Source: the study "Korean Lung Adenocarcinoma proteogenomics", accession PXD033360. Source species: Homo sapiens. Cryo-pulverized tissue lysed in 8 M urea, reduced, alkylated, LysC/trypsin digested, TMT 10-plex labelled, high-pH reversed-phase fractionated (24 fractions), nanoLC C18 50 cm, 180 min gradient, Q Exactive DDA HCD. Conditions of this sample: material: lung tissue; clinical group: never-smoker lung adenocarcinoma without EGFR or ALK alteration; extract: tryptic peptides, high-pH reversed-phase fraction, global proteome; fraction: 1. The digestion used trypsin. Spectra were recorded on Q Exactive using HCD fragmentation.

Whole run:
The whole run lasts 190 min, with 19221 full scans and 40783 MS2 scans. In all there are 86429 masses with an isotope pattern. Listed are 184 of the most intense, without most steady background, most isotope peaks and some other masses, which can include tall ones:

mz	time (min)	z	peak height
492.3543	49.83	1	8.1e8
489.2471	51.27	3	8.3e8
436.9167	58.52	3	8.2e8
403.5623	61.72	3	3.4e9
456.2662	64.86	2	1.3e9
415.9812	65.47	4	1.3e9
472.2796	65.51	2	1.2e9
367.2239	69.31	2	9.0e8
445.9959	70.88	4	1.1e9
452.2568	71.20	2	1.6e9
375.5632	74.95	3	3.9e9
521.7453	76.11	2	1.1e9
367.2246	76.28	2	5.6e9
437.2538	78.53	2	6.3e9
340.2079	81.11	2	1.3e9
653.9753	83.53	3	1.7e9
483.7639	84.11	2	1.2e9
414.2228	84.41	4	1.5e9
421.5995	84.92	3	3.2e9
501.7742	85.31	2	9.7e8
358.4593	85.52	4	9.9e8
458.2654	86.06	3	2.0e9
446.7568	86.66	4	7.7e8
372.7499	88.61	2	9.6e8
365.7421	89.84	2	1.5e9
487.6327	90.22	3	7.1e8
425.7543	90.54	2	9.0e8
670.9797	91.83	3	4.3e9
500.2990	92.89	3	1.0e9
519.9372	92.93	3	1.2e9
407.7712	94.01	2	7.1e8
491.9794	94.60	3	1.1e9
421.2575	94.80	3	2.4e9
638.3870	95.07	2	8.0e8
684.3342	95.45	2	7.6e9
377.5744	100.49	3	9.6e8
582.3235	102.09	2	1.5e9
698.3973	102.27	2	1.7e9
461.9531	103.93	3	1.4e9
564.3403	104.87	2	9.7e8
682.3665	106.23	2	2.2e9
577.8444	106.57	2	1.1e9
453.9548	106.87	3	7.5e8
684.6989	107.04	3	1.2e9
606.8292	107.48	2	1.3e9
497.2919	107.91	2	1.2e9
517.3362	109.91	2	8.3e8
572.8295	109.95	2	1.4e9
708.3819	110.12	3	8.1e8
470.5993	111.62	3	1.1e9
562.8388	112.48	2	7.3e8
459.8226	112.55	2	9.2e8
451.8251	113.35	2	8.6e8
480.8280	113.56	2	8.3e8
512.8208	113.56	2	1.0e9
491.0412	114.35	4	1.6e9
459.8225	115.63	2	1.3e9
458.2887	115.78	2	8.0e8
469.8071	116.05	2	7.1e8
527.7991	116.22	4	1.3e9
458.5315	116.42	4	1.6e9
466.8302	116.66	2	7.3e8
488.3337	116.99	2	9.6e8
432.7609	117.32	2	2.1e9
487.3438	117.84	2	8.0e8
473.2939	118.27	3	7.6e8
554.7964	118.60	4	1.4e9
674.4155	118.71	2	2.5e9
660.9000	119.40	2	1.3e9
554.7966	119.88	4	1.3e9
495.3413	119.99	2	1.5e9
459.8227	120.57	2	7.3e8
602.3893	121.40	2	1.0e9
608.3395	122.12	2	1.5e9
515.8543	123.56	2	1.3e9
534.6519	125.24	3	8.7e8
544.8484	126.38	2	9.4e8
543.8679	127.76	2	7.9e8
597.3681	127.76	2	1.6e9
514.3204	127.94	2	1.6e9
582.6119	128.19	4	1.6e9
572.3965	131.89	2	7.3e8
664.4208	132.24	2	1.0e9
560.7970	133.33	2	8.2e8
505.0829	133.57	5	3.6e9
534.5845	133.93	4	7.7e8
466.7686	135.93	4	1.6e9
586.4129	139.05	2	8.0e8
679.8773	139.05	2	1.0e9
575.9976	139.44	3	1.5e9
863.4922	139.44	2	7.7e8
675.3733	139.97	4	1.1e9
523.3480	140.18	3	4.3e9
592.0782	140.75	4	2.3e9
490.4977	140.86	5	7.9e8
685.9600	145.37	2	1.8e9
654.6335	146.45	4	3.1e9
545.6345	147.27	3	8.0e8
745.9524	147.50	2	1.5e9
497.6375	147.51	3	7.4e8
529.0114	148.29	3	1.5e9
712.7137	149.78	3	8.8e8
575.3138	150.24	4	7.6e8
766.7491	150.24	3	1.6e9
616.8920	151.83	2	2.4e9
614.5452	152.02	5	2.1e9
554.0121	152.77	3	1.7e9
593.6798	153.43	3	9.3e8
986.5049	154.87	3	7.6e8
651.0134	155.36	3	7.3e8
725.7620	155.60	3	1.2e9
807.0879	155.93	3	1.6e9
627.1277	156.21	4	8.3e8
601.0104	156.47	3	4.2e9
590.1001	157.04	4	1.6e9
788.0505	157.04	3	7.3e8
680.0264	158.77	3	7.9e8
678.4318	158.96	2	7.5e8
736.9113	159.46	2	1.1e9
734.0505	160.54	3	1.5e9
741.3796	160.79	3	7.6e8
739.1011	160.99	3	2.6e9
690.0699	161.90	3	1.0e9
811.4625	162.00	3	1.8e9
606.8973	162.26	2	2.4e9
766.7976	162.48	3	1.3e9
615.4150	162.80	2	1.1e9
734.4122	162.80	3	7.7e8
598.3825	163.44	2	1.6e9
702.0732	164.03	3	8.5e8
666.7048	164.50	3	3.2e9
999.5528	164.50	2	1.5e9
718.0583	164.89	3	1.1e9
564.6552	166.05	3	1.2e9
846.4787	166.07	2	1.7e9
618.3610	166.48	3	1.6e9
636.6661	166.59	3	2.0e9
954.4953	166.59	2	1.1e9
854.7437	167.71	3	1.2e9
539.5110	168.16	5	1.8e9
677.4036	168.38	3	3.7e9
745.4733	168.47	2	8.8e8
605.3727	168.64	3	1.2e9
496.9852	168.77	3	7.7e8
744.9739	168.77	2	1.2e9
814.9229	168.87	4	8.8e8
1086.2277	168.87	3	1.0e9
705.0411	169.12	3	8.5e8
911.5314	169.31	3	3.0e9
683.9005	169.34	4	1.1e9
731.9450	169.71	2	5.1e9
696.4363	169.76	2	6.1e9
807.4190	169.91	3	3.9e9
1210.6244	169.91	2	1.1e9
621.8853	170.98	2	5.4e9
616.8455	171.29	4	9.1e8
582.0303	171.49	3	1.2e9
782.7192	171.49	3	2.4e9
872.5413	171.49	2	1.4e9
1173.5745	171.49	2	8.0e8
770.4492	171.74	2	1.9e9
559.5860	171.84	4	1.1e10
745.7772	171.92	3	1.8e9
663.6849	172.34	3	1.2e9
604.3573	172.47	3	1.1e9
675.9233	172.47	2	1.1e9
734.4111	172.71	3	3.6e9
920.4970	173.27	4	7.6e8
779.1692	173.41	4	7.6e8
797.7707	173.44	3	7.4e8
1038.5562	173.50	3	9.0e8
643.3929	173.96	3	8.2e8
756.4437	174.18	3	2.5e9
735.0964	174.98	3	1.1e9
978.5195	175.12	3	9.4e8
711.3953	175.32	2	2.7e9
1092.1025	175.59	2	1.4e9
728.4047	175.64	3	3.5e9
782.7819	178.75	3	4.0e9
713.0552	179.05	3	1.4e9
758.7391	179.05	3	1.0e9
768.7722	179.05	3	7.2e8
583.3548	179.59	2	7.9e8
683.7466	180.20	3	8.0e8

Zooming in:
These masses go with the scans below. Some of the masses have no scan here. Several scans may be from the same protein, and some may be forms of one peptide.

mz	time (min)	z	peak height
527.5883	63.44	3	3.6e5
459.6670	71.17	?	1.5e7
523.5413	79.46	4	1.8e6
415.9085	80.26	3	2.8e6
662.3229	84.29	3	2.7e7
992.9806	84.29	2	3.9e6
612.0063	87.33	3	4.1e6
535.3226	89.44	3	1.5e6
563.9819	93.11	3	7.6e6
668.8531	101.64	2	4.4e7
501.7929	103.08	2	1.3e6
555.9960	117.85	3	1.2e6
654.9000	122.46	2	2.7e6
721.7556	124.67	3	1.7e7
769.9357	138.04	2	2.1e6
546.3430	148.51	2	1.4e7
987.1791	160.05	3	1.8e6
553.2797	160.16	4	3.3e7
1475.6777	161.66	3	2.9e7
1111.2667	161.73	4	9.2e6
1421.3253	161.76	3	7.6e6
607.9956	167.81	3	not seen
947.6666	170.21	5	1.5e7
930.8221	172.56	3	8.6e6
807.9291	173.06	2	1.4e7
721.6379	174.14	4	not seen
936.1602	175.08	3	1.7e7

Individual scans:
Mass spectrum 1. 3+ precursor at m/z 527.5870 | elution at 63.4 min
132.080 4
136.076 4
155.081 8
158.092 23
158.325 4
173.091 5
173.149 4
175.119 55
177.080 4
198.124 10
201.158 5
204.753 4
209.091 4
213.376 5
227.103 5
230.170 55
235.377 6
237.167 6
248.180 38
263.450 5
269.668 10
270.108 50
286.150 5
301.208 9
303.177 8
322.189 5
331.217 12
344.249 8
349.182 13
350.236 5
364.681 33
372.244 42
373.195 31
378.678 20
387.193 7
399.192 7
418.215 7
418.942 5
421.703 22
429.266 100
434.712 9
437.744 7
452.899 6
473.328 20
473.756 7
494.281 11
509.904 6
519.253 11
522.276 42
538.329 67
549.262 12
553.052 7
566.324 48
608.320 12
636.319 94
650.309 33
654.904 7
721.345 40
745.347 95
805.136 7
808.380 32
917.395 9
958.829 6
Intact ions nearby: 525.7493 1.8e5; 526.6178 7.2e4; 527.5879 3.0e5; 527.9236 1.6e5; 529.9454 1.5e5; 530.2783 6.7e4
Explained peaks: 175.119 [y1] | 349.182 [y3] | 549.262 [y5] | 650.309 [y6] | 721.345 [y7] | 808.380 [y8] | 522.276 [b2] | 636.319 [b3] | 387.193 [b4²⁺] | 158.092 [y1-NH3] | 378.678 [b4-NH3²⁺] | 421.703 [b5-H2O²⁺] | 494.281 [a2] | 608.320 [a3] | 136.076 [Imm-Y] | 230.170 [cleaved tag]
Plausible peptides:
1) [+229.1629]-YENHSATAESSR [confident, 99%]

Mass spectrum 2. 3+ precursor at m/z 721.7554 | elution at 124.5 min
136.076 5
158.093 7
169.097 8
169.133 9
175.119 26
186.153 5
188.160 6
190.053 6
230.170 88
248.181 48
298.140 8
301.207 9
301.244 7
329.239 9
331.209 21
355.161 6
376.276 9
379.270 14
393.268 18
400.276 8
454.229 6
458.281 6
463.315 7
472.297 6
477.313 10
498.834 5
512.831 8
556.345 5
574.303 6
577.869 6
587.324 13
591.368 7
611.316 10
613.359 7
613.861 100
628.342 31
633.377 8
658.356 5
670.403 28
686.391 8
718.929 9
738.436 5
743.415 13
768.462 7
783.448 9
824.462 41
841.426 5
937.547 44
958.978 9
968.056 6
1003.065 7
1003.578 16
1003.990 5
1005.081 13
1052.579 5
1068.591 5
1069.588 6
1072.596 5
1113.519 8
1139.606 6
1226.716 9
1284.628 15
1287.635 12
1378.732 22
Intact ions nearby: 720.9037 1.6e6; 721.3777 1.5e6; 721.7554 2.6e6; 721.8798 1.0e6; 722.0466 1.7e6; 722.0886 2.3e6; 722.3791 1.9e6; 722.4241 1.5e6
Explained peaks: 175.119 [y1] | 331.209 [y3] | 628.342 [y6] | 824.462 [y8] | 937.547 [y9] | 1052.579 [y10] | 1139.606 [y11] | 1378.732 [y14] | 393.268 [b3²⁺] | 477.313 [b5²⁺] | 512.831 [b6²⁺] | 556.345 [b7²⁺] | 1226.716 [b8] | 613.861 [b8²⁺] | 670.403 [b9²⁺] | 718.929 [b10²⁺] | 768.462 [b11²⁺] | 158.093 [y1-NH3] | 611.316 [y6-NH3] | 400.276 [a2] | 169.097 [internal PA] | 298.140 [internal PAE] | 355.161 [internal PAEG] | 454.229 [internal PAEGV] | 230.170 [cleaved tag]
Plausible peptides:
1) [+229.1629]-PTK[+229.1629]PAASDLPVPAEGVR [confident, 99%]

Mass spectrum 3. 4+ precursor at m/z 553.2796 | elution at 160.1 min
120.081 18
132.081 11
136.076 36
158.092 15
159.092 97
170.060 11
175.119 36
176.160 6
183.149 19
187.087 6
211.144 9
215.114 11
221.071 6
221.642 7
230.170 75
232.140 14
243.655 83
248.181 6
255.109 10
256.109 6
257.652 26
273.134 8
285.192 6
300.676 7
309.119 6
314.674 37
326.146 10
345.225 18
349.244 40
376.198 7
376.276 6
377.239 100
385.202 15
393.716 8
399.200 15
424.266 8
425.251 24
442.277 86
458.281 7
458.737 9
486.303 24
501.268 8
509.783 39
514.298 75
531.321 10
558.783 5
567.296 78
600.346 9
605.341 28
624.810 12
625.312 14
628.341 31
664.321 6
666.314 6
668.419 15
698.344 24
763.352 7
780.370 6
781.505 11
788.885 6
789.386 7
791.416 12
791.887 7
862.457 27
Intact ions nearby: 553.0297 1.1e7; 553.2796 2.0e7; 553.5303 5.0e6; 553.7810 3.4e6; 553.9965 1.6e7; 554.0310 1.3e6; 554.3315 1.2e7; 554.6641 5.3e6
Explained peaks: 175.119 [y1] | 232.140 [y2] | 345.225 [y3] | 442.277 [y4] | 221.642 [y4²⁺] | 605.341 [y5] | 791.416 [y6] | 862.457 [y7] | 509.783 [y8²⁺] | 567.296 [y9²⁺] | 624.810 [y10²⁺] | 698.344 [y11²⁺] | 377.239 [b1] | 514.298 [b2] | 257.652 [b2²⁺] | 628.341 [b3] | 314.674 [b3²⁺] | 158.092 [y1-NH3] | 215.114 [y2-NH3] | 424.266 [y4-H2O] | 425.251 [y4-NH3] | 501.268 [y8-NH3²⁺] | 558.783 [y9-NH3²⁺] | 399.200 [b4-NH3²⁺] | 349.244 [a1] | 486.303 [a2] | 600.346 [a3] | 183.149 [internal PL-CO] | 211.144 [internal PL] | 120.081 [Imm-F] | 136.076 [Imm-Y] | 159.092 [Imm-W] | 230.170 [cleaved tag] | 625.312 [y10²⁺ iso1]
Plausible peptides:
1) [+229.1629]-FHNWFDDRAWYPLGR via the M+1 peak [confident, 99%]

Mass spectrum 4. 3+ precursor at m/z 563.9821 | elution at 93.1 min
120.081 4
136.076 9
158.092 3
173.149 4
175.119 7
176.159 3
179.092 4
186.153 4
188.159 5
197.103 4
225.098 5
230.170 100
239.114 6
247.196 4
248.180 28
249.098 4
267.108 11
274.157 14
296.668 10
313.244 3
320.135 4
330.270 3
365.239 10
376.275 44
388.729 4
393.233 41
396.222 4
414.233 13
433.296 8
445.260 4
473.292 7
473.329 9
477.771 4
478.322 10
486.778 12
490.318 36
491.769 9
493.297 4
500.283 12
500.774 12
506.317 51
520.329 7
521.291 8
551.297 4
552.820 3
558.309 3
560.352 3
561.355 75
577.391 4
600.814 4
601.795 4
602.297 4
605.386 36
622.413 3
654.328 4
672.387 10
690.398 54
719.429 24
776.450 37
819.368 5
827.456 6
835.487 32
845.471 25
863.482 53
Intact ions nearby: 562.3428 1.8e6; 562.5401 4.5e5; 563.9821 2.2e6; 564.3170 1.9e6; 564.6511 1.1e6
Explained peaks: 376.275 [y1] | 490.318 [y2] | 561.355 [y3] | 690.398 [y4] | 827.456 [y5] | 414.233 [y5²⁺] | 393.233 [b1] | 506.317 [b2] | 605.386 [b3] | 719.429 [b4] | 776.450 [b5] | 863.482 [b6] | 500.774 [b7²⁺] | 600.814 [b9²⁺] | 473.292 [y2-NH3] | 672.387 [y4-H2O] | 845.471 [b6-H2O] | 491.769 [b7-H2O²⁺] | 365.239 [a1] | 478.322 [a2] | 577.391 [a3] | 835.487 [a6] | 558.309 [parent-NH3³⁺] | 197.103 [internal SH-CO] | 225.098 [internal SH] | 239.114 [internal HE-CO] | 249.098 [internal HE-H2O] | 267.108 [internal HE] | 136.076 [Imm-Y] | 230.170 [cleaved tag]
Plausible peptides:
1) [+229.1629]-YIVNGSHEANK[+229.1629] [confident, 99%]

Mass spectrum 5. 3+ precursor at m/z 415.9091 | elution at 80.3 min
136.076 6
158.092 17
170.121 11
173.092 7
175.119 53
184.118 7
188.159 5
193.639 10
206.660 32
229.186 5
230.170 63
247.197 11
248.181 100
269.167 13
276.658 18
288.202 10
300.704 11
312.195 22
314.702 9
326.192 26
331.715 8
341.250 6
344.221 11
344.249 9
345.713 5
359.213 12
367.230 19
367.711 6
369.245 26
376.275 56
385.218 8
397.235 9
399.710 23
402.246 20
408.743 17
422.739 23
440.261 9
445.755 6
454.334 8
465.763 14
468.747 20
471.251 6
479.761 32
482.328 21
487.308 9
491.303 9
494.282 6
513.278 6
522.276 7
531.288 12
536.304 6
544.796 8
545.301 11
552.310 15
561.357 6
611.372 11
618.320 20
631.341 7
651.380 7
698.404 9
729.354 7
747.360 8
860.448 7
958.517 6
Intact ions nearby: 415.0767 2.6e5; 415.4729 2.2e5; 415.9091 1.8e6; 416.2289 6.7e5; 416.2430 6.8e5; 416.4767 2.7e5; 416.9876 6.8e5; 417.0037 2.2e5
Explained peaks: 175.119 [y1] | 288.202 [y2] | 402.246 [y3] | 531.288 [y4] | 618.320 [y5] | 747.360 [y6] | 860.448 [y7] | 193.639 [b1²⁺] | 314.702 [b3²⁺] | 422.739 [b5²⁺] | 958.517 [b6] | 479.761 [b6²⁺] | 536.304 [b7²⁺] | 158.092 [y1-NH3] | 385.218 [y3-NH3] | 513.278 [y4-H2O] | 729.354 [y6-H2O] | 482.328 [b2-NH3] | 611.372 [b3-NH3] | 698.404 [b4-NH3] | 471.251 [b6-NH3²⁺] | 230.170 [cleaved tag]
Plausible peptides:
1) [+229.1629]-RIESENLR [confident, 99%]

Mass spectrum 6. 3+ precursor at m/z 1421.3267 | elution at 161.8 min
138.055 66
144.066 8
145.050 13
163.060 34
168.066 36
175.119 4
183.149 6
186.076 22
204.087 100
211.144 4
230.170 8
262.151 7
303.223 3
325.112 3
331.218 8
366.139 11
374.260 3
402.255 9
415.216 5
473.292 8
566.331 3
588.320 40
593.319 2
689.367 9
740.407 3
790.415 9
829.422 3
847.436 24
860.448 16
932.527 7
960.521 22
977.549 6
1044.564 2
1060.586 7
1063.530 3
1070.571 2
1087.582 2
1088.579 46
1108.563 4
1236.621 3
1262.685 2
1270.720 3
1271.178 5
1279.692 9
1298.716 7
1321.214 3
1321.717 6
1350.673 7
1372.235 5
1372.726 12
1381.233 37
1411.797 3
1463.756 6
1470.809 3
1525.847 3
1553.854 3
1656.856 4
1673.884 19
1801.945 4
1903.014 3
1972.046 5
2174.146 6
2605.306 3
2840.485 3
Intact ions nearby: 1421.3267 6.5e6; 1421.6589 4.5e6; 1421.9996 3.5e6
Explained peaks: 175.119 [y1] | 262.151 [y2] | 1470.809 [y13] | 331.218 [b1] | 402.255 [b2] | 473.292 [b3] | 588.320 [b4] | 689.367 [b5] | 790.415 [b6] | 847.436 [b7] | 960.521 [b8] | 1088.579 [b9] | 1298.716 [b11] | 1411.797 [b12] | 1525.847 [b13] | 740.407 [y7-H2O] | 829.422 [b7-H2O] | 1070.571 [b9-H2O] | 303.223 [a1] | 374.260 [a2] | 932.527 [a8] | 1060.586 [a9] | 1270.720 [a11] | 138.055 [HexNAc fragment] | 144.066 [HexNAc fragment] | 168.066 [HexNAc-2H2O] | 186.076 [HexNAc-H2O] | 204.087 [HexNAc] | 366.139 [HexHexNAc] | 1279.692 [Y0²⁺] | 1381.233 [Y1²⁺] | 183.149 [internal PI-CO] | 211.144 [internal PI] | 566.331 [internal PILNQ] | 230.170 [cleaved tag]
Plausible peptides:
1) [+229.1629]-TAADTTGLQPILNQFTPAN[+1702.5813]ISR via the M+1 peak [probable, 90%]

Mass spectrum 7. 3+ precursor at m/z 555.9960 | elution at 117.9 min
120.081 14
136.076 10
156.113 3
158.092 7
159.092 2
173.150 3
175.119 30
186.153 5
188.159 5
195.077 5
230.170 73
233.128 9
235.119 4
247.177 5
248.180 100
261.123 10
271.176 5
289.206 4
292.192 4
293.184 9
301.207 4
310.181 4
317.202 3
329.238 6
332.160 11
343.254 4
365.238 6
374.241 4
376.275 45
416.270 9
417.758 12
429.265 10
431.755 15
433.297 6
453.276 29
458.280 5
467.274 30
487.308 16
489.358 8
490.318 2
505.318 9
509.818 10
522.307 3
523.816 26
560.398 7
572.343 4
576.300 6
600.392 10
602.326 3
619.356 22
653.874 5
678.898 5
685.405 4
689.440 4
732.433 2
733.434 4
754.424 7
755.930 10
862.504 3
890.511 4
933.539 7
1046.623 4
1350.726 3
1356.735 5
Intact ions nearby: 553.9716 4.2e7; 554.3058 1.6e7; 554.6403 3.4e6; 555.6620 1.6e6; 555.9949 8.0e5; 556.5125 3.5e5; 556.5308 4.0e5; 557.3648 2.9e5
Explained peaks: 376.275 [y1] | 489.358 [y2] | 862.504 [y5] | 431.755 [y5²⁺] | 933.539 [y6] | 467.274 [y6²⁺] | 1046.623 [y7] | 523.816 [y7²⁺] | 136.076 [Imm-Y] | 230.170 [cleaved tag]
Plausible peptides:
1) [+229.1629]-NLYLAQNMLK[+229.1629] [possible, 60%]

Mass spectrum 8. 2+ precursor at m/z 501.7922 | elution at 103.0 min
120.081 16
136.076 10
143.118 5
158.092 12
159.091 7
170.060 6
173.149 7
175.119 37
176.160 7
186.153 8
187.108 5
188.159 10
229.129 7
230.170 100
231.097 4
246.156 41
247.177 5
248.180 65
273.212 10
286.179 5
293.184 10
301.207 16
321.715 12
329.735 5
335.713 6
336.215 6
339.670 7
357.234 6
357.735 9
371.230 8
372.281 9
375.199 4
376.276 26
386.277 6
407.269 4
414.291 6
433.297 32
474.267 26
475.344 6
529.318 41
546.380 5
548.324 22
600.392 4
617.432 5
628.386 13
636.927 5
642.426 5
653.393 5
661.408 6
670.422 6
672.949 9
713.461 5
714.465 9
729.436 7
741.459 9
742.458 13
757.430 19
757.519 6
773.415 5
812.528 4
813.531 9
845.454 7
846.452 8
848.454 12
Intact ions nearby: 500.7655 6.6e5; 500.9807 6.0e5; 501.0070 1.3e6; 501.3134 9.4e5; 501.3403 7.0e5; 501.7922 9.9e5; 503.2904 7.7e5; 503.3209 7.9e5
Explained peaks: 175.119 [y1] | 246.156 [y2] | 375.199 [y3] | 474.267 [y4] | 301.207 [b1] | 414.291 [b2] | 529.318 [b3] | 628.386 [b4] | 757.430 [b5] | 158.092 [y1-NH3] | 229.129 [y2-NH3] | 273.212 [a1] | 600.392 [a4] | 729.436 [a5] | 230.170 [cleaved tag]
Plausible peptides:
1) [+229.1629]-ALDVEAR [confident, 99%]

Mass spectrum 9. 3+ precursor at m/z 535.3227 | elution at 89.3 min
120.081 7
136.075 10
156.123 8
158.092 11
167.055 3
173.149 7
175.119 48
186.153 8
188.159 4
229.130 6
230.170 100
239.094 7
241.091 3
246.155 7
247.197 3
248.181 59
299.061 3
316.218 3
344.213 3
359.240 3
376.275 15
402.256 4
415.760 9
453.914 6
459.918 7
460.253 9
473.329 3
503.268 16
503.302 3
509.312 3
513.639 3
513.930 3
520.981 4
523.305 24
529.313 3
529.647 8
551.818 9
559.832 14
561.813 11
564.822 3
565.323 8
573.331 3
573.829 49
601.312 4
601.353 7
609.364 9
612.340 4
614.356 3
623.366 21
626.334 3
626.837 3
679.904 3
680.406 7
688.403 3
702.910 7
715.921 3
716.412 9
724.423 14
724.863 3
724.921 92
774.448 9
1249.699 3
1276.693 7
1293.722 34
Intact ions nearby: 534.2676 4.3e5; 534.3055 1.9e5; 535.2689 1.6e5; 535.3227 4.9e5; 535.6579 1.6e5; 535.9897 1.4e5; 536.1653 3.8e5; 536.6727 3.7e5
Explained peaks: 175.119 [y1] | 246.155 [y2] | 359.240 [y3] | 774.448 [y7] | 344.213 [b1] | 415.760 [b3²⁺] | 523.305 [b5²⁺] | 573.829 [b6²⁺] | 623.366 [b7²⁺] | 679.904 [b8²⁺] | 158.092 [y1-NH3] | 229.130 [y2-NH3] | 564.822 [b6-H2O²⁺] | 614.356 [b7-H2O²⁺] | 316.218 [a1] | 529.647 [parent-NH3³⁺] | 230.170 [cleaved tag]
Plausible peptides:
1) [+229.1629]-NK[+229.1629]ETNTVLAR [confident, 99%]

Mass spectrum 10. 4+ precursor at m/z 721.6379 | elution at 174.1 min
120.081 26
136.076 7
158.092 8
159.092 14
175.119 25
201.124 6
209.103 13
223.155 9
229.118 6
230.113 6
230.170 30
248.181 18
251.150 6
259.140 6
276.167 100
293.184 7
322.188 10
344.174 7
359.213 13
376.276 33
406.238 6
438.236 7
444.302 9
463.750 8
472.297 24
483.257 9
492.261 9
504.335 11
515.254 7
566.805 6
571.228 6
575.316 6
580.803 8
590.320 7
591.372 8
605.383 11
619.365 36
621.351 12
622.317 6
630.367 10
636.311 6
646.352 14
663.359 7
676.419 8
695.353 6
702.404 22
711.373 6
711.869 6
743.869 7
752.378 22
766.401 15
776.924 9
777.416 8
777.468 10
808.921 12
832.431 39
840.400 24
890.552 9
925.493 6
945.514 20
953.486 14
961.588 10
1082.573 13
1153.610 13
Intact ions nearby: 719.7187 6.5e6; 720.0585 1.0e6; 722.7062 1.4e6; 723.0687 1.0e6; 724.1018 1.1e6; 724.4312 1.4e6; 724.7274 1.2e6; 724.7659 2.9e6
Explained peaks: 175.119 [y1] | 276.167 [y2] | 575.316 [y5] | 646.352 [y6] | 832.431 [y7] | 945.514 [y8] | 1082.573 [y9] | 1153.610 [y10] | 359.213 [b1] | 472.297 [b2] | 619.365 [b3] | 766.401 [b4] | 580.803 [b8²⁺] | 695.353 [b10²⁺] | 752.378 [b11²⁺] | 808.921 [b12²⁺] | 158.092 [y1-NH3] | 259.140 [y2-NH3] | 702.404 [b4-CH4SO] | 515.254 [b7-H2O²⁺] | 622.317 [b9-H2O²⁺] | 743.869 [b11-NH3²⁺] | 444.302 [a2] | 591.372 [a3] | 209.103 [internal AH] | 223.155 [internal HI-CO] | 230.113 [internal TQ] | 251.150 [internal HI] | 322.188 [internal LAH] | 120.081 [Imm-F] | 159.092 [Imm-W] | 230.170 [cleaved tag]
Plausible peptides:
1) [+229.1629]-EIFM[+15.9949]HSGLTQNLLAHIWALADTR via the M+1 peak [confident, 99%]

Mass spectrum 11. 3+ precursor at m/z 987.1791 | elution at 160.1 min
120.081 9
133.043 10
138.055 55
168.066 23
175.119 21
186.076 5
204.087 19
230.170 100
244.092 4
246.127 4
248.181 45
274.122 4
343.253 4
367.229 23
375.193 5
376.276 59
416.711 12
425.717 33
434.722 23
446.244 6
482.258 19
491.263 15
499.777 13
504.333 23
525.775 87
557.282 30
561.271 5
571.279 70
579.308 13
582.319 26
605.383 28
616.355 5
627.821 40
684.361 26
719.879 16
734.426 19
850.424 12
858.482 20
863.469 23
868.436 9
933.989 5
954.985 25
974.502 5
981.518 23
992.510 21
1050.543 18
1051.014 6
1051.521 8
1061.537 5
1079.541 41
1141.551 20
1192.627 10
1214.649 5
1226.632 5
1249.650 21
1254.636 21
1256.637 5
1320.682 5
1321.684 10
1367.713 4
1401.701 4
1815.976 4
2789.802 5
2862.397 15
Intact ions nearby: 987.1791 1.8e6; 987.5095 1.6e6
Explained peaks: 376.276 [y1] | 504.333 [y2] | 605.383 [y3] | 734.426 [y4] | 863.469 [y5] | 992.510 [y6] | 1079.541 [y7] | 1192.627 [y8] | 1249.650 [y9] | 1320.682 [y10] | 367.229 [b1] | 579.308 [b3] | 868.436 [b6] | 434.722 [b6²⁺] | 981.518 [b7] | 491.263 [b7²⁺] | 1141.551 [b8] | 571.279 [b8²⁺] | 1254.636 [b9] | 627.821 [b9²⁺] | 1367.713 [b10] | 684.361 [b10²⁺] | 719.879 [b11²⁺] | 974.502 [y6-H2O] | 1061.537 [y7-H2O] | 375.193 [b5-H2O²⁺] | 850.424 [b6-H2O] | 425.717 [b6-H2O²⁺] | 482.258 [b7-H2O²⁺] | 1226.632 [a9] | 246.127 [internal LC[+57.0215]-CO] | 274.122 [internal LC[+57.0215]] | 133.043 [Imm-C(cam)] | 230.170 [cleaved tag] | 1321.684 [y10 iso1]
Plausible peptides:
1) [+229.1629]-HPDSTTLC[+57.0215]LIAAEAGLSEEETQK[+229.1629] via the M+1 peak [confident, 99%]

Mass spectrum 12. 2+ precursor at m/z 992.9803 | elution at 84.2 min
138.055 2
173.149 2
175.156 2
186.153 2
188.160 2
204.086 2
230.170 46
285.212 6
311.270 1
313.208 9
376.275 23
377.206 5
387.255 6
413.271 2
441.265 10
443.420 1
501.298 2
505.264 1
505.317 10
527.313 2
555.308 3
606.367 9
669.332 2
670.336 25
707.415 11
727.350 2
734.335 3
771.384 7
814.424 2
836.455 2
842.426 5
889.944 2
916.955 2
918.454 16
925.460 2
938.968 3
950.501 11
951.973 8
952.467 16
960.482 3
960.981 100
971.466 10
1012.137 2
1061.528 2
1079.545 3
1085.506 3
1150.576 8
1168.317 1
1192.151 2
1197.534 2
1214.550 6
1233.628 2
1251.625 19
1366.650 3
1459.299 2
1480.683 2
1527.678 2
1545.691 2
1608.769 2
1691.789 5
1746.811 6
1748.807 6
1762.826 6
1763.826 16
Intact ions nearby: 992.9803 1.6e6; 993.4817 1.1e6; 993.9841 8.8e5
Explained peaks: 376.275 [y1] | 505.317 [y2] | 606.367 [y3] | 707.415 [y4] | 836.455 [y5] | 950.501 [y6] | 1079.545 [y7] | 1150.576 [y8] | 1251.625 [y9] | 1366.650 [y10] | 1480.683 [y11] | 1608.769 [y12] | 377.206 [b1] | 505.264 [b2] | 734.335 [b4] | 1061.528 [y7-H2O] | 1233.628 [y9-H2O] | 441.265 [b2-CH4SO] | 555.308 [b3-CH4SO] | 670.336 [b4-CH4SO] | 771.384 [b5-CH4SO] | 842.426 [b6-CH4SO] | 971.466 [b7-CH4SO] | 1085.506 [b8-CH4SO] | 1214.550 [b9-CH4SO] | 1545.691 [b12-CH4SO] | 960.981 [parent-CH4SO²⁺] | 230.170 [cleaved tag]
Plausible peptides:
1) [+229.1629]-M[+15.9949]QNDTAENETTEK[+229.1629] [confident, 99%]

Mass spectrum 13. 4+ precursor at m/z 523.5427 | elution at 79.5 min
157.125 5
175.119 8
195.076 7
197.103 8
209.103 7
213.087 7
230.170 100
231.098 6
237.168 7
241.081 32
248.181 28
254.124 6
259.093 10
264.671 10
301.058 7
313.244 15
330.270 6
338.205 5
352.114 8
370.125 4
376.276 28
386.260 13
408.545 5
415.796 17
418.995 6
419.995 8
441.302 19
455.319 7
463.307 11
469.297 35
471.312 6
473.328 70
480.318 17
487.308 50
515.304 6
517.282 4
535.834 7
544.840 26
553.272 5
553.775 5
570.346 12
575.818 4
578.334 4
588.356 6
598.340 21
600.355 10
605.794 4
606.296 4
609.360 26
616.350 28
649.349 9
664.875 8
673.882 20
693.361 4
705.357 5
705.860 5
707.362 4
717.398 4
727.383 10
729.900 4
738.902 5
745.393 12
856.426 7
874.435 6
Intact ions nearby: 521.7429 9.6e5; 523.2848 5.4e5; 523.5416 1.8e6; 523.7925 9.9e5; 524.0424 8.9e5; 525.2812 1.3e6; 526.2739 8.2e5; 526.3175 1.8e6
Explained peaks: 376.276 [y1] | 473.328 [y2] | 237.168 [y2²⁺] | 415.796 [y3²⁺] | 480.318 [y4²⁺] | 544.840 [y5²⁺] | 609.360 [y6²⁺] | 673.882 [y7²⁺] | 487.308 [b2] | 616.350 [b3] | 745.393 [b4] | 874.435 [b5] | 455.319 [y2-H2O] | 471.312 [y4-H2O²⁺] | 535.834 [y5-H2O²⁺] | 600.355 [y6-H2O²⁺] | 664.875 [y7-H2O²⁺] | 469.297 [b2-H2O] | 598.340 [b3-H2O] | 727.383 [b4-H2O] | 856.426 [b5-H2O] | 588.356 [a3] | 717.398 [a4] | 231.098 [internal EE-CO] | 241.081 [internal EE-H2O] | 259.093 [internal EE] | 230.170 [cleaved tag]
Plausible peptides:
1) EK[+229.1629]EEEEEEK[+229.1629]PK[+229.1629] [confident, 99%]

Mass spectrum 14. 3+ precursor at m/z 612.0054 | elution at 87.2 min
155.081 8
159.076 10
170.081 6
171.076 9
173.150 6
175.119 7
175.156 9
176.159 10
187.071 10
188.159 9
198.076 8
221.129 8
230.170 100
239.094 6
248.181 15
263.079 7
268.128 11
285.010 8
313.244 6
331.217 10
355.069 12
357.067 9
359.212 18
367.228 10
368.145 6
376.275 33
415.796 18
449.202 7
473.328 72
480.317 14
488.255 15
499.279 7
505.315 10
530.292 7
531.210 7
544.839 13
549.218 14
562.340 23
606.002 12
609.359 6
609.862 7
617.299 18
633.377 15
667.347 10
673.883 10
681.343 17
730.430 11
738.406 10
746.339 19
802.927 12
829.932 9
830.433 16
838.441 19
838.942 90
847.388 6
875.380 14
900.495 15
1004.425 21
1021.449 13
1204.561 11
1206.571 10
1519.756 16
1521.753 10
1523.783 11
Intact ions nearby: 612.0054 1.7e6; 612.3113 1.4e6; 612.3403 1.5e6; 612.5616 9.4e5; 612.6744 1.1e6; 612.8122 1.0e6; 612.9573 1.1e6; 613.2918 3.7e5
Relative to scan 13, this peptide measures about 257.15 Da lighter. Recurring here: scan 13's y1, y2, y3²⁺, y4²⁺, y5²⁺, y6²⁺ and y7²⁺. Moved by the same mass: scan 13's b3 to 359.212 (b1 here), b4 to 488.255 (b2 here), b5 to 617.299 (b3 here).
Explained peaks: 376.275 [y1] | 473.328 [y2] | 415.796 [y3²⁺] | 480.317 [y4²⁺] | 544.839 [y5²⁺] | 609.359 [y6²⁺] | 673.883 [y7²⁺] | 738.406 [y8²⁺] | 359.212 [b1] | 488.255 [b2] | 617.299 [b3] | 746.339 [b4] | 875.380 [b5] | 1004.425 [b6] | 681.343 [b7²⁺] | 331.217 [a1] | 847.388 [a5] | 606.002 [parent-H2O³⁺] | 230.170 [cleaved tag] | 609.862 [y6²⁺ iso1]
Plausible peptides:
1) [+229.1629]-EEEEEEK[+229.1629]PK[+229.1629] [confident, 99%]

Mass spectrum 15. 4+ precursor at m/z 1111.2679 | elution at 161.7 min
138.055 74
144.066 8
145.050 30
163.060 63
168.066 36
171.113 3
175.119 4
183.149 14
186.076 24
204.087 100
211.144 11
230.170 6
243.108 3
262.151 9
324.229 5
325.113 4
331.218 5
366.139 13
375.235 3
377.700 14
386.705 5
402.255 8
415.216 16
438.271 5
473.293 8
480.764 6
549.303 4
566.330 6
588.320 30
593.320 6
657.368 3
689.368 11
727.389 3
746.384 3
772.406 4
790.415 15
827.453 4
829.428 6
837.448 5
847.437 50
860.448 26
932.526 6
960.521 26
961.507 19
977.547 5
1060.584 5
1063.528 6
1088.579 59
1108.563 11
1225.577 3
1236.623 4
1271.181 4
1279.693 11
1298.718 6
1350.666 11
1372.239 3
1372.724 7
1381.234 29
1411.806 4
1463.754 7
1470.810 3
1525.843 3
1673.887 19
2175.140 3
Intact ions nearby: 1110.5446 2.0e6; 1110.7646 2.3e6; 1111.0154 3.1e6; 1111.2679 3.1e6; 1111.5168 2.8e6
Explained peaks: 175.119 [y1] | 262.151 [y2] | 375.235 [y3] | 657.368 [y6] | 1470.810 [y13] | 331.218 [b1] | 402.255 [b2] | 473.293 [b3] | 588.320 [b4] | 689.368 [b5] | 790.415 [b6] | 847.437 [b7] | 960.521 [b8] | 1088.579 [b9] | 1298.718 [b11] | 1411.806 [b12] | 1525.843 [b13] | 727.389 [y13-NH3²⁺] | 772.406 [b6-H2O] | 829.428 [b7-H2O] | 932.526 [a8] | 1060.584 [a9] | 138.055 [HexNAc fragment] | 144.066 [HexNAc fragment] | 168.066 [HexNAc-2H2O] | 186.076 [HexNAc-H2O] | 204.087 [HexNAc] | 366.139 [HexHexNAc] | 1279.693 [Y0²⁺] | 1381.234 [Y1²⁺] | 171.113 [internal GL] | 183.149 [internal PI-CO] | 211.144 [internal PI] | 243.108 [internal NQ] | 324.229 [internal PIL] | 438.271 [internal PILN] | 566.330 [internal PILNQ] | 230.170 [cleaved tag]
Plausible peptides:
1) [+229.1629]-TAADTTGLQPILNQFTPANISR, glycosylated (about 1882 Da of glycan, composition uncertain), taking the precursor as the M+2 isotope peak [probable, 90%]

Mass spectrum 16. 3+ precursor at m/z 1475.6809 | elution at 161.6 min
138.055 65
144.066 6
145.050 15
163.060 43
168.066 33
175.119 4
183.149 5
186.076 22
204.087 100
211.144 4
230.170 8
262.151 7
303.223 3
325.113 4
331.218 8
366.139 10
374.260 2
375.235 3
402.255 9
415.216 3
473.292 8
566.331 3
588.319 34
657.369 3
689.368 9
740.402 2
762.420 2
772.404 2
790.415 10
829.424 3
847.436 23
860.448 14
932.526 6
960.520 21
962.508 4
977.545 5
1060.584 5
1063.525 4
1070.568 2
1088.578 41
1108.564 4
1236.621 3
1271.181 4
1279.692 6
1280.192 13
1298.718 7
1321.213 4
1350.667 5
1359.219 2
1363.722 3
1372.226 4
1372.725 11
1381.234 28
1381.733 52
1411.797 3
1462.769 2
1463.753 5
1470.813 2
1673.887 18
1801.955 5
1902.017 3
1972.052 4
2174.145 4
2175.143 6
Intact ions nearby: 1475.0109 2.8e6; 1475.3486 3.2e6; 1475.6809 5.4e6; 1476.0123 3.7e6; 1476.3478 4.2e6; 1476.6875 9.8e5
Explained peaks: 175.119 [y1] | 262.151 [y2] | 375.235 [y3] | 657.369 [y6] | 1470.813 [y13] | 331.218 [b1] | 402.255 [b2] | 473.292 [b3] | 588.319 [b4] | 689.368 [b5] | 790.415 [b6] | 847.436 [b7] | 960.520 [b8] | 1088.578 [b9] | 1298.718 [b11] | 1411.797 [b12] | 1902.017 [b16] | 740.402 [y7-H2O] | 772.404 [b6-H2O] | 829.424 [b7-H2O] | 1070.568 [b9-H2O] | 303.223 [a1] | 374.260 [a2] | 762.420 [a6] | 932.526 [a8] | 1060.584 [a9] | 138.055 [HexNAc fragment] | 144.066 [HexNAc fragment] | 168.066 [HexNAc-2H2O] | 186.076 [HexNAc-H2O] | 204.087 [HexNAc] | 366.139 [HexHexNAc] | 1279.692 [Y0²⁺] | 1381.234 [Y1²⁺] | 183.149 [internal PI-CO] | 211.144 [internal PI] | 566.331 [internal PILNQ] | 230.170 [cleaved tag] | 1280.192 [Y0²⁺ iso1] | 1381.733 [Y1²⁺ iso1]
Plausible peptides:
1) [+229.1629]-TAADTTGLQPILNQFTPAN[+1864.6342]ISR via the M+2 peak [probable, 90%]

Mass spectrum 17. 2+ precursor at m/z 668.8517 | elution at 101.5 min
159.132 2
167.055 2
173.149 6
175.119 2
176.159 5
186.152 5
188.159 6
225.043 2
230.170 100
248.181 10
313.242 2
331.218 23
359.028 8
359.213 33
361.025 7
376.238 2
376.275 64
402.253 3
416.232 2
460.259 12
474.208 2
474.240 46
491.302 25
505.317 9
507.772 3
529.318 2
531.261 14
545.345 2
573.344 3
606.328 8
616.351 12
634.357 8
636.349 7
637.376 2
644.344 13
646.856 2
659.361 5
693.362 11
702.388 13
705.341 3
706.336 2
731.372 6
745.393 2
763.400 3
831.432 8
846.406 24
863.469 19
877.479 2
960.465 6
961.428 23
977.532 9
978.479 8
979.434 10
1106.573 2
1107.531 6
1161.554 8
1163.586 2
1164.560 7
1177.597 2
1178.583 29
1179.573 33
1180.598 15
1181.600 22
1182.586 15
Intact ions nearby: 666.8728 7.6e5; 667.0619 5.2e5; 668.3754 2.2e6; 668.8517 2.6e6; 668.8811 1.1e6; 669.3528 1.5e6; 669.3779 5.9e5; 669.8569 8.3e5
Explained peaks: 376.275 [y1] | 491.302 [y2] | 606.328 [y3] | 693.362 [y4] | 863.469 [y6] | 359.213 [b1] | 474.240 [b2] | 531.261 [b3] | 644.344 [b4] | 731.372 [b5] | 846.406 [b6] | 961.428 [b7] | 331.218 [a1] | 616.351 [a4] | 230.170 [cleaved tag]
Plausible peptides:
1) [+229.1629]-EDGLSDDK[+229.1629] [confident, 99%]

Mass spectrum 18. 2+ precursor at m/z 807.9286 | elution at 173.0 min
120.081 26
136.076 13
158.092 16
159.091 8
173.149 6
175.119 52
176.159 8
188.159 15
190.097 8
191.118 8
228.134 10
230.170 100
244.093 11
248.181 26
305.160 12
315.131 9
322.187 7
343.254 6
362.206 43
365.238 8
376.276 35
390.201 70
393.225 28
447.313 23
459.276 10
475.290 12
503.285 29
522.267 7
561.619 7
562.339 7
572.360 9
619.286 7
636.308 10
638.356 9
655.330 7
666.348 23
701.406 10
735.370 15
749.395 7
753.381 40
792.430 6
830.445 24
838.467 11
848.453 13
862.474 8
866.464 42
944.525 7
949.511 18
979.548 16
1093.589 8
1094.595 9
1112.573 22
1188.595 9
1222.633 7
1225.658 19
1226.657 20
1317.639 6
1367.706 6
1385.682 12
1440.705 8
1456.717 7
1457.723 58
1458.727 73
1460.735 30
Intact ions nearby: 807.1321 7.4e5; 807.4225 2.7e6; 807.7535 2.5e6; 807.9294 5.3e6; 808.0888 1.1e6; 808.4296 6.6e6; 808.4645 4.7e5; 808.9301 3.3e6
Explained peaks: 175.119 [y1] | 322.187 [y2] | 393.225 [y3] | 522.267 [y4] | 636.308 [y5] | 749.395 [y6] | 862.474 [y7] | 949.511 [y8] | 1112.573 [y9] | 1225.658 [y10] | 390.201 [b1] | 503.285 [b2] | 666.348 [b3] | 753.381 [b4] | 866.464 [b5] | 979.548 [b6] | 1093.589 [b7] | 1222.633 [b8] | 158.092 [y1-NH3] | 305.160 [y2-NH3] | 619.286 [y5-NH3] | 735.370 [b4-H2O] | 848.453 [b5-H2O] | 362.206 [a1] | 475.290 [a2] | 638.356 [a3] | 838.467 [a5] | 228.134 [internal IN] | 244.093 [internal NE] | 315.131 [internal NEA] | 120.081 [Imm-F] | 136.076 [Imm-Y] | 230.170 [cleaved tag] | 1094.595 [b7 iso1] | 1226.657 [y10 iso1]
Plausible peptides:
1) [+229.1629]-C[+57.0215]LYSLINEAFR [confident, 99%]
Apparently also in the isolation window: [+229.1629]-TQLEELEDELQATEDAK[+229.1629], 3+, precursor 807.42. Ions: 376.276 [y1] | 447.313 [y2] | 459.276 [b2] | 562.339 [y3] | 572.360 [b3] | 701.406 [b4] | 792.430 [y5] | 830.445 [b5]

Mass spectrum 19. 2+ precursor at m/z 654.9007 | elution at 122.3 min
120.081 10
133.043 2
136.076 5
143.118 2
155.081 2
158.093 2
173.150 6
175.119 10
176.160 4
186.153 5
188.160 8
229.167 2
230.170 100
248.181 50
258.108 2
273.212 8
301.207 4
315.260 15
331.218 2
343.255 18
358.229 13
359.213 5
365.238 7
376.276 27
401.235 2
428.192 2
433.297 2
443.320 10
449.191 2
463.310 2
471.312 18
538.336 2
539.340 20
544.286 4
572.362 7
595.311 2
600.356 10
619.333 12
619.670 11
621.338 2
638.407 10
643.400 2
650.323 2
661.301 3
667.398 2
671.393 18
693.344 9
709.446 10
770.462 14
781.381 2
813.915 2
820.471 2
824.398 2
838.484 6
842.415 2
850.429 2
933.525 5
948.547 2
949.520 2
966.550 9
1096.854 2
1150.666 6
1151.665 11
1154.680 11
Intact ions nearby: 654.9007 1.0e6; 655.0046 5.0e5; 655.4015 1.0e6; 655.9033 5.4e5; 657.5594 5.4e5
Explained peaks: 376.276 [y1] | 539.340 [y2] | 638.407 [y3] | 709.446 [y4] | 838.484 [y5] | 966.550 [y6] | 343.255 [b1] | 471.312 [b2] | 600.356 [b3] | 671.393 [b4] | 770.462 [b5] | 933.525 [b6] | 820.471 [y5-H2O] | 949.520 [y6-NH3] | 315.260 [a1] | 443.320 [a2] | 572.362 [a3] | 643.400 [a4] | 136.076 [Imm-Y] | 230.170 [cleaved tag]
Plausible peptides:
1) [+229.1629]-IQEAVYK[+229.1629] [confident, 99%]

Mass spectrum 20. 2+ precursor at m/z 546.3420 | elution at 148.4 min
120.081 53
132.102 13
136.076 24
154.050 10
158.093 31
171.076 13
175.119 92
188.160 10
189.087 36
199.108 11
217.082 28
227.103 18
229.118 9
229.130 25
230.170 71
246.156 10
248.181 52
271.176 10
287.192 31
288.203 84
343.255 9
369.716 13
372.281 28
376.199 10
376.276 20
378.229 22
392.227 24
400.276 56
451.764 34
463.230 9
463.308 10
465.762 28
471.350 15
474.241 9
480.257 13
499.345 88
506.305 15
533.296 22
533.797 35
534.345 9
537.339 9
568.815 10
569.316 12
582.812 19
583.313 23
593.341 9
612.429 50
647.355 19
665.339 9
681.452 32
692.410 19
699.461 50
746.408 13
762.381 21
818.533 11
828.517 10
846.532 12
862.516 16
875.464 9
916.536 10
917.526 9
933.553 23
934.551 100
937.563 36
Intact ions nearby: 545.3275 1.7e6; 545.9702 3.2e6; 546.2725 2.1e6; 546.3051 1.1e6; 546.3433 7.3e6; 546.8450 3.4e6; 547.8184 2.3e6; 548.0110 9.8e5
Explained peaks: 175.119 [y1] | 246.156 [y2] | 480.257 [y4] | 593.341 [y5] | 692.410 [y6] | 287.192 [b1] | 400.276 [b2] | 499.345 [b3] | 612.429 [b4] | 699.461 [b5] | 846.532 [b6] | 158.093 [y1-NH3] | 229.130 [y2-NH3] | 376.199 [y3-NH3] | 463.230 [y4-NH3] | 681.452 [b5-H2O] | 828.517 [b6-H2O] | 372.281 [a2] | 471.350 [a3] | 818.533 [a6] | 537.339 [parent-H2O²⁺] | 120.081 [Imm-F] | 230.170 [cleaved tag]
Plausible peptides:
1) [+229.1629]-GIVISFAR [confident, 99%]

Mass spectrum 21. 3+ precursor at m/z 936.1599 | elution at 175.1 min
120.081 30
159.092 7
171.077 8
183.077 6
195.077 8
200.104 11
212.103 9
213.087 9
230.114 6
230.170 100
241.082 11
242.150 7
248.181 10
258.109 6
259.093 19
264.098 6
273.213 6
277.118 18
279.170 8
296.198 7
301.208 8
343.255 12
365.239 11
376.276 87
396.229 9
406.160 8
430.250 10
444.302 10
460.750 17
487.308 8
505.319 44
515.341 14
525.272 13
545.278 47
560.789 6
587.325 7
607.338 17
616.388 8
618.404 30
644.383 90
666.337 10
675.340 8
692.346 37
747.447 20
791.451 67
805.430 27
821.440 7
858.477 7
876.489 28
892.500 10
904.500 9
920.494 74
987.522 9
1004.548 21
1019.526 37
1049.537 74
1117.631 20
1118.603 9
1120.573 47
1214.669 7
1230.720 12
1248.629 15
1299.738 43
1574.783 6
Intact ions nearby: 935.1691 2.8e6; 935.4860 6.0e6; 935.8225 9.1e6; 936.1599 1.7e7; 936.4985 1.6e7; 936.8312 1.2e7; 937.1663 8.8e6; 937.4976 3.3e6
Explained peaks: none
Plausible peptides: no peptide assigned

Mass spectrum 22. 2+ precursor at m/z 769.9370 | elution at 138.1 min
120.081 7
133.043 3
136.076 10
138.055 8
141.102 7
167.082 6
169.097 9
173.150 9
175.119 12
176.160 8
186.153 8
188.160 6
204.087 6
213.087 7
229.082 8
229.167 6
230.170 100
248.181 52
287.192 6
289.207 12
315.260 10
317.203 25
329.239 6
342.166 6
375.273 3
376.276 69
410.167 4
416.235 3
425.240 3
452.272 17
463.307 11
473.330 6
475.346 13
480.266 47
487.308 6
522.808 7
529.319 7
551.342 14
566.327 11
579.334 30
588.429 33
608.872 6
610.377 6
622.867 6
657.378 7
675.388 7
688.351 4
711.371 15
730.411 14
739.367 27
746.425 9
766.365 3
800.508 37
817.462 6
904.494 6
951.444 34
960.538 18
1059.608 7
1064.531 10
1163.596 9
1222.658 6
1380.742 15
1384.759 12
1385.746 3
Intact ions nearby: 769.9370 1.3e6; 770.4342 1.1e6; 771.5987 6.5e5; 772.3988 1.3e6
Explained peaks: 376.276 [y1] | 475.346 [y2] | 588.429 [y3] | 800.508 [y5] | 960.538 [y6] | 1059.608 [y7] | 317.203 [b1] | 480.266 [b2] | 579.334 [b3] | 739.367 [b4] | 951.444 [b6] | 1064.531 [b7] | 1163.596 [b8] | 289.207 [a1] | 452.272 [a2] | 551.342 [a3] | 711.371 [a4] | 213.087 [internal PD] | 425.240 [internal PDLV] | 133.043 [Imm-C(cam)] | 136.076 [Imm-Y] | 230.170 [cleaved tag]
Plausible peptides:
1) [+229.1629]-SYVC[+57.0215]PDLVK[+229.1629] [confident, 99%]

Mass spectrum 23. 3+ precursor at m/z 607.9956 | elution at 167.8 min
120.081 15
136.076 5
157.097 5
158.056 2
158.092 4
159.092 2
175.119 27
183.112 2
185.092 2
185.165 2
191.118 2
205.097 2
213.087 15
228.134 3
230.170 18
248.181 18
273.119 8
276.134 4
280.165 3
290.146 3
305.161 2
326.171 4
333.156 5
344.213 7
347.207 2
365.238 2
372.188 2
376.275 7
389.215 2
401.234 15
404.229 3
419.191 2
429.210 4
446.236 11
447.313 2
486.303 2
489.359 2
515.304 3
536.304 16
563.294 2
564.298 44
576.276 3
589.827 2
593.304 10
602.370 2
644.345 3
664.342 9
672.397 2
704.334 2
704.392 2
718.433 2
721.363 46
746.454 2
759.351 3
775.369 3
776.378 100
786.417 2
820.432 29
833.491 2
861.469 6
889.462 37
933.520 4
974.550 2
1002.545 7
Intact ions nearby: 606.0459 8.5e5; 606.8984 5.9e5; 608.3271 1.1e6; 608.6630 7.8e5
Explained peaks: 175.119 [y1] | 290.146 [y2] | 389.215 [y3] | 446.236 [y4] | 593.304 [y5] | 664.342 [y6] | 721.363 [y7] | 820.432 [y8] | 933.520 [y9] | 344.213 [b1] | 401.234 [b2] | 564.298 [b3] | 776.378 [b5] | 889.462 [b6] | 1002.545 [b7] | 158.092 [y1-NH3] | 273.119 [y2-NH3] | 372.188 [y3-NH3] | 429.210 [y4-NH3] | 576.276 [y5-NH3] | 704.334 [y7-NH3] | 759.351 [b5-NH3] | 536.304 [a3] | 861.469 [a6] | 974.550 [a7] | 157.097 [internal VG] | 185.092 [internal PD-CO] | 205.097 [internal FG] | 213.087 [internal PD] | 228.134 [internal VGA] | 276.134 [internal GAF] | 326.171 [internal PDL] | 333.156 [internal GAFG] | 419.191 [internal FGVD] | 120.081 [Imm-F] | 136.076 [Imm-Y] | 230.170 [cleaved tag]
Plausible peptides:
1) [+229.1629]-NGYPDLIVGAFGVDR [confident, 99%]

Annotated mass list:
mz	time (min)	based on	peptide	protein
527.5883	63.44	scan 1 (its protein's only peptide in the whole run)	[+229.1629]-YENHSATAESSR	PTPRK (rests on one peptide)
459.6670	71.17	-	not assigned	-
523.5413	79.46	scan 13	EK[+229.1629]EEEEEEK[+229.1629]PK[+229.1629]	CALD1
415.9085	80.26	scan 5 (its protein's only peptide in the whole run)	[+229.1629]-RIESENLR	MAP9 (rests on one peptide)
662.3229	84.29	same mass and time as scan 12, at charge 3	[+229.1629]-M[+15.9949]QNDTAENETTEK[+229.1629]	CALD1
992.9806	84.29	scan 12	[+229.1629]-M[+15.9949]QNDTAENETTEK[+229.1629]	CALD1
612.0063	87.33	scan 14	[+229.1629]-EEEEEEK[+229.1629]PK[+229.1629]	CALD1
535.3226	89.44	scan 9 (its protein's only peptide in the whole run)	[+229.1629]-NK[+229.1629]ETNTVLAR	REPS1 (rests on one peptide)
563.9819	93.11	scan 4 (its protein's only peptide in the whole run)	[+229.1629]-YIVNGSHEANK[+229.1629]	EIF5 (rests on one peptide)
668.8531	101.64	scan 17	[+229.1629]-EDGLSDDK[+229.1629]	CALD1
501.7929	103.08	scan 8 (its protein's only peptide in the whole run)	[+229.1629]-ALDVEAR	CCP110 (rests on one peptide)
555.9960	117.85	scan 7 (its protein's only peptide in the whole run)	[+229.1629]-NLYLAQNMLK[+229.1629] (uncertain)	LRRC23, if the peptide is right (rests on one peptide)
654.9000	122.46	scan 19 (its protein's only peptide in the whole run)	[+229.1629]-IQEAVYK[+229.1629]	NUP210 (rests on one peptide)
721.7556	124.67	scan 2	[+229.1629]-PTK[+229.1629]PAASDLPVPAEGVR	CALD1
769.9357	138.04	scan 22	[+229.1629]-SYVC[+57.0215]PDLVK[+229.1629]	ACTR3
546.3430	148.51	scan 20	[+229.1629]-GIVISFAR	EHHADH
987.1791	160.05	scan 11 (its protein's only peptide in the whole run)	[+229.1629]-HPDSTTLC[+57.0215]LIAAEAGLSEEETQK[+229.1629] via the M+1 peak	HOPX (rests on one peptide)
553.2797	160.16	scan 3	[+229.1629]-FHNWFDDRAWYPLGR via the M+1 peak	STT3A
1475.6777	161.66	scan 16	[+229.1629]-TAADTTGLQPILNQFTPAN[+1864.6342]ISR via the M+2 peak	ITGAV
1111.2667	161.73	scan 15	[+229.1629]-TAADTTGLQPILNQFTPANISR, glycosylated (about 1882 Da of glycan, composition uncertain), taking the precursor as the M+2 isotope peak	ITGAV
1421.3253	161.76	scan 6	[+229.1629]-TAADTTGLQPILNQFTPAN[+1702.5813]ISR via the M+1 peak	ITGAV
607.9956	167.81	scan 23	[+229.1629]-NGYPDLIVGAFGVDR	ITGAV
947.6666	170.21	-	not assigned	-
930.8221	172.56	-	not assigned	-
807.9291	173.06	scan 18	[+229.1629]-C[+57.0215]LYSLINEAFR	EHHADH
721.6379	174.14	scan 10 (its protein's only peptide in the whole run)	[+229.1629]-EIFM[+15.9949]HSGLTQNLLAHIWALADTR via the M+1 peak	EPS15L1 (rests on one peptide)
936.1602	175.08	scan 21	not assigned	-

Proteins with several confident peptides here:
- Scans 2, 12, 13, 14 and 17: 5 peptides of Caldesmon (CALD1, Q05682). These scans cover residues 137-149, 189-199, 624-631 and 694-710 of its 793 residues.
- Scans 6, 15, 16 and 23: 2 peptides of Integrin alpha-V (ITGAV, P06756). These scans cover residues 447-461 and 597-618 of its 1048 residues.
- Scans 18 and 20: 2 peptides of Peroxisomal bifunctional enzyme (EHHADH, Q08426). These scans cover residues 311-318 and 623-633 of its 723 residues.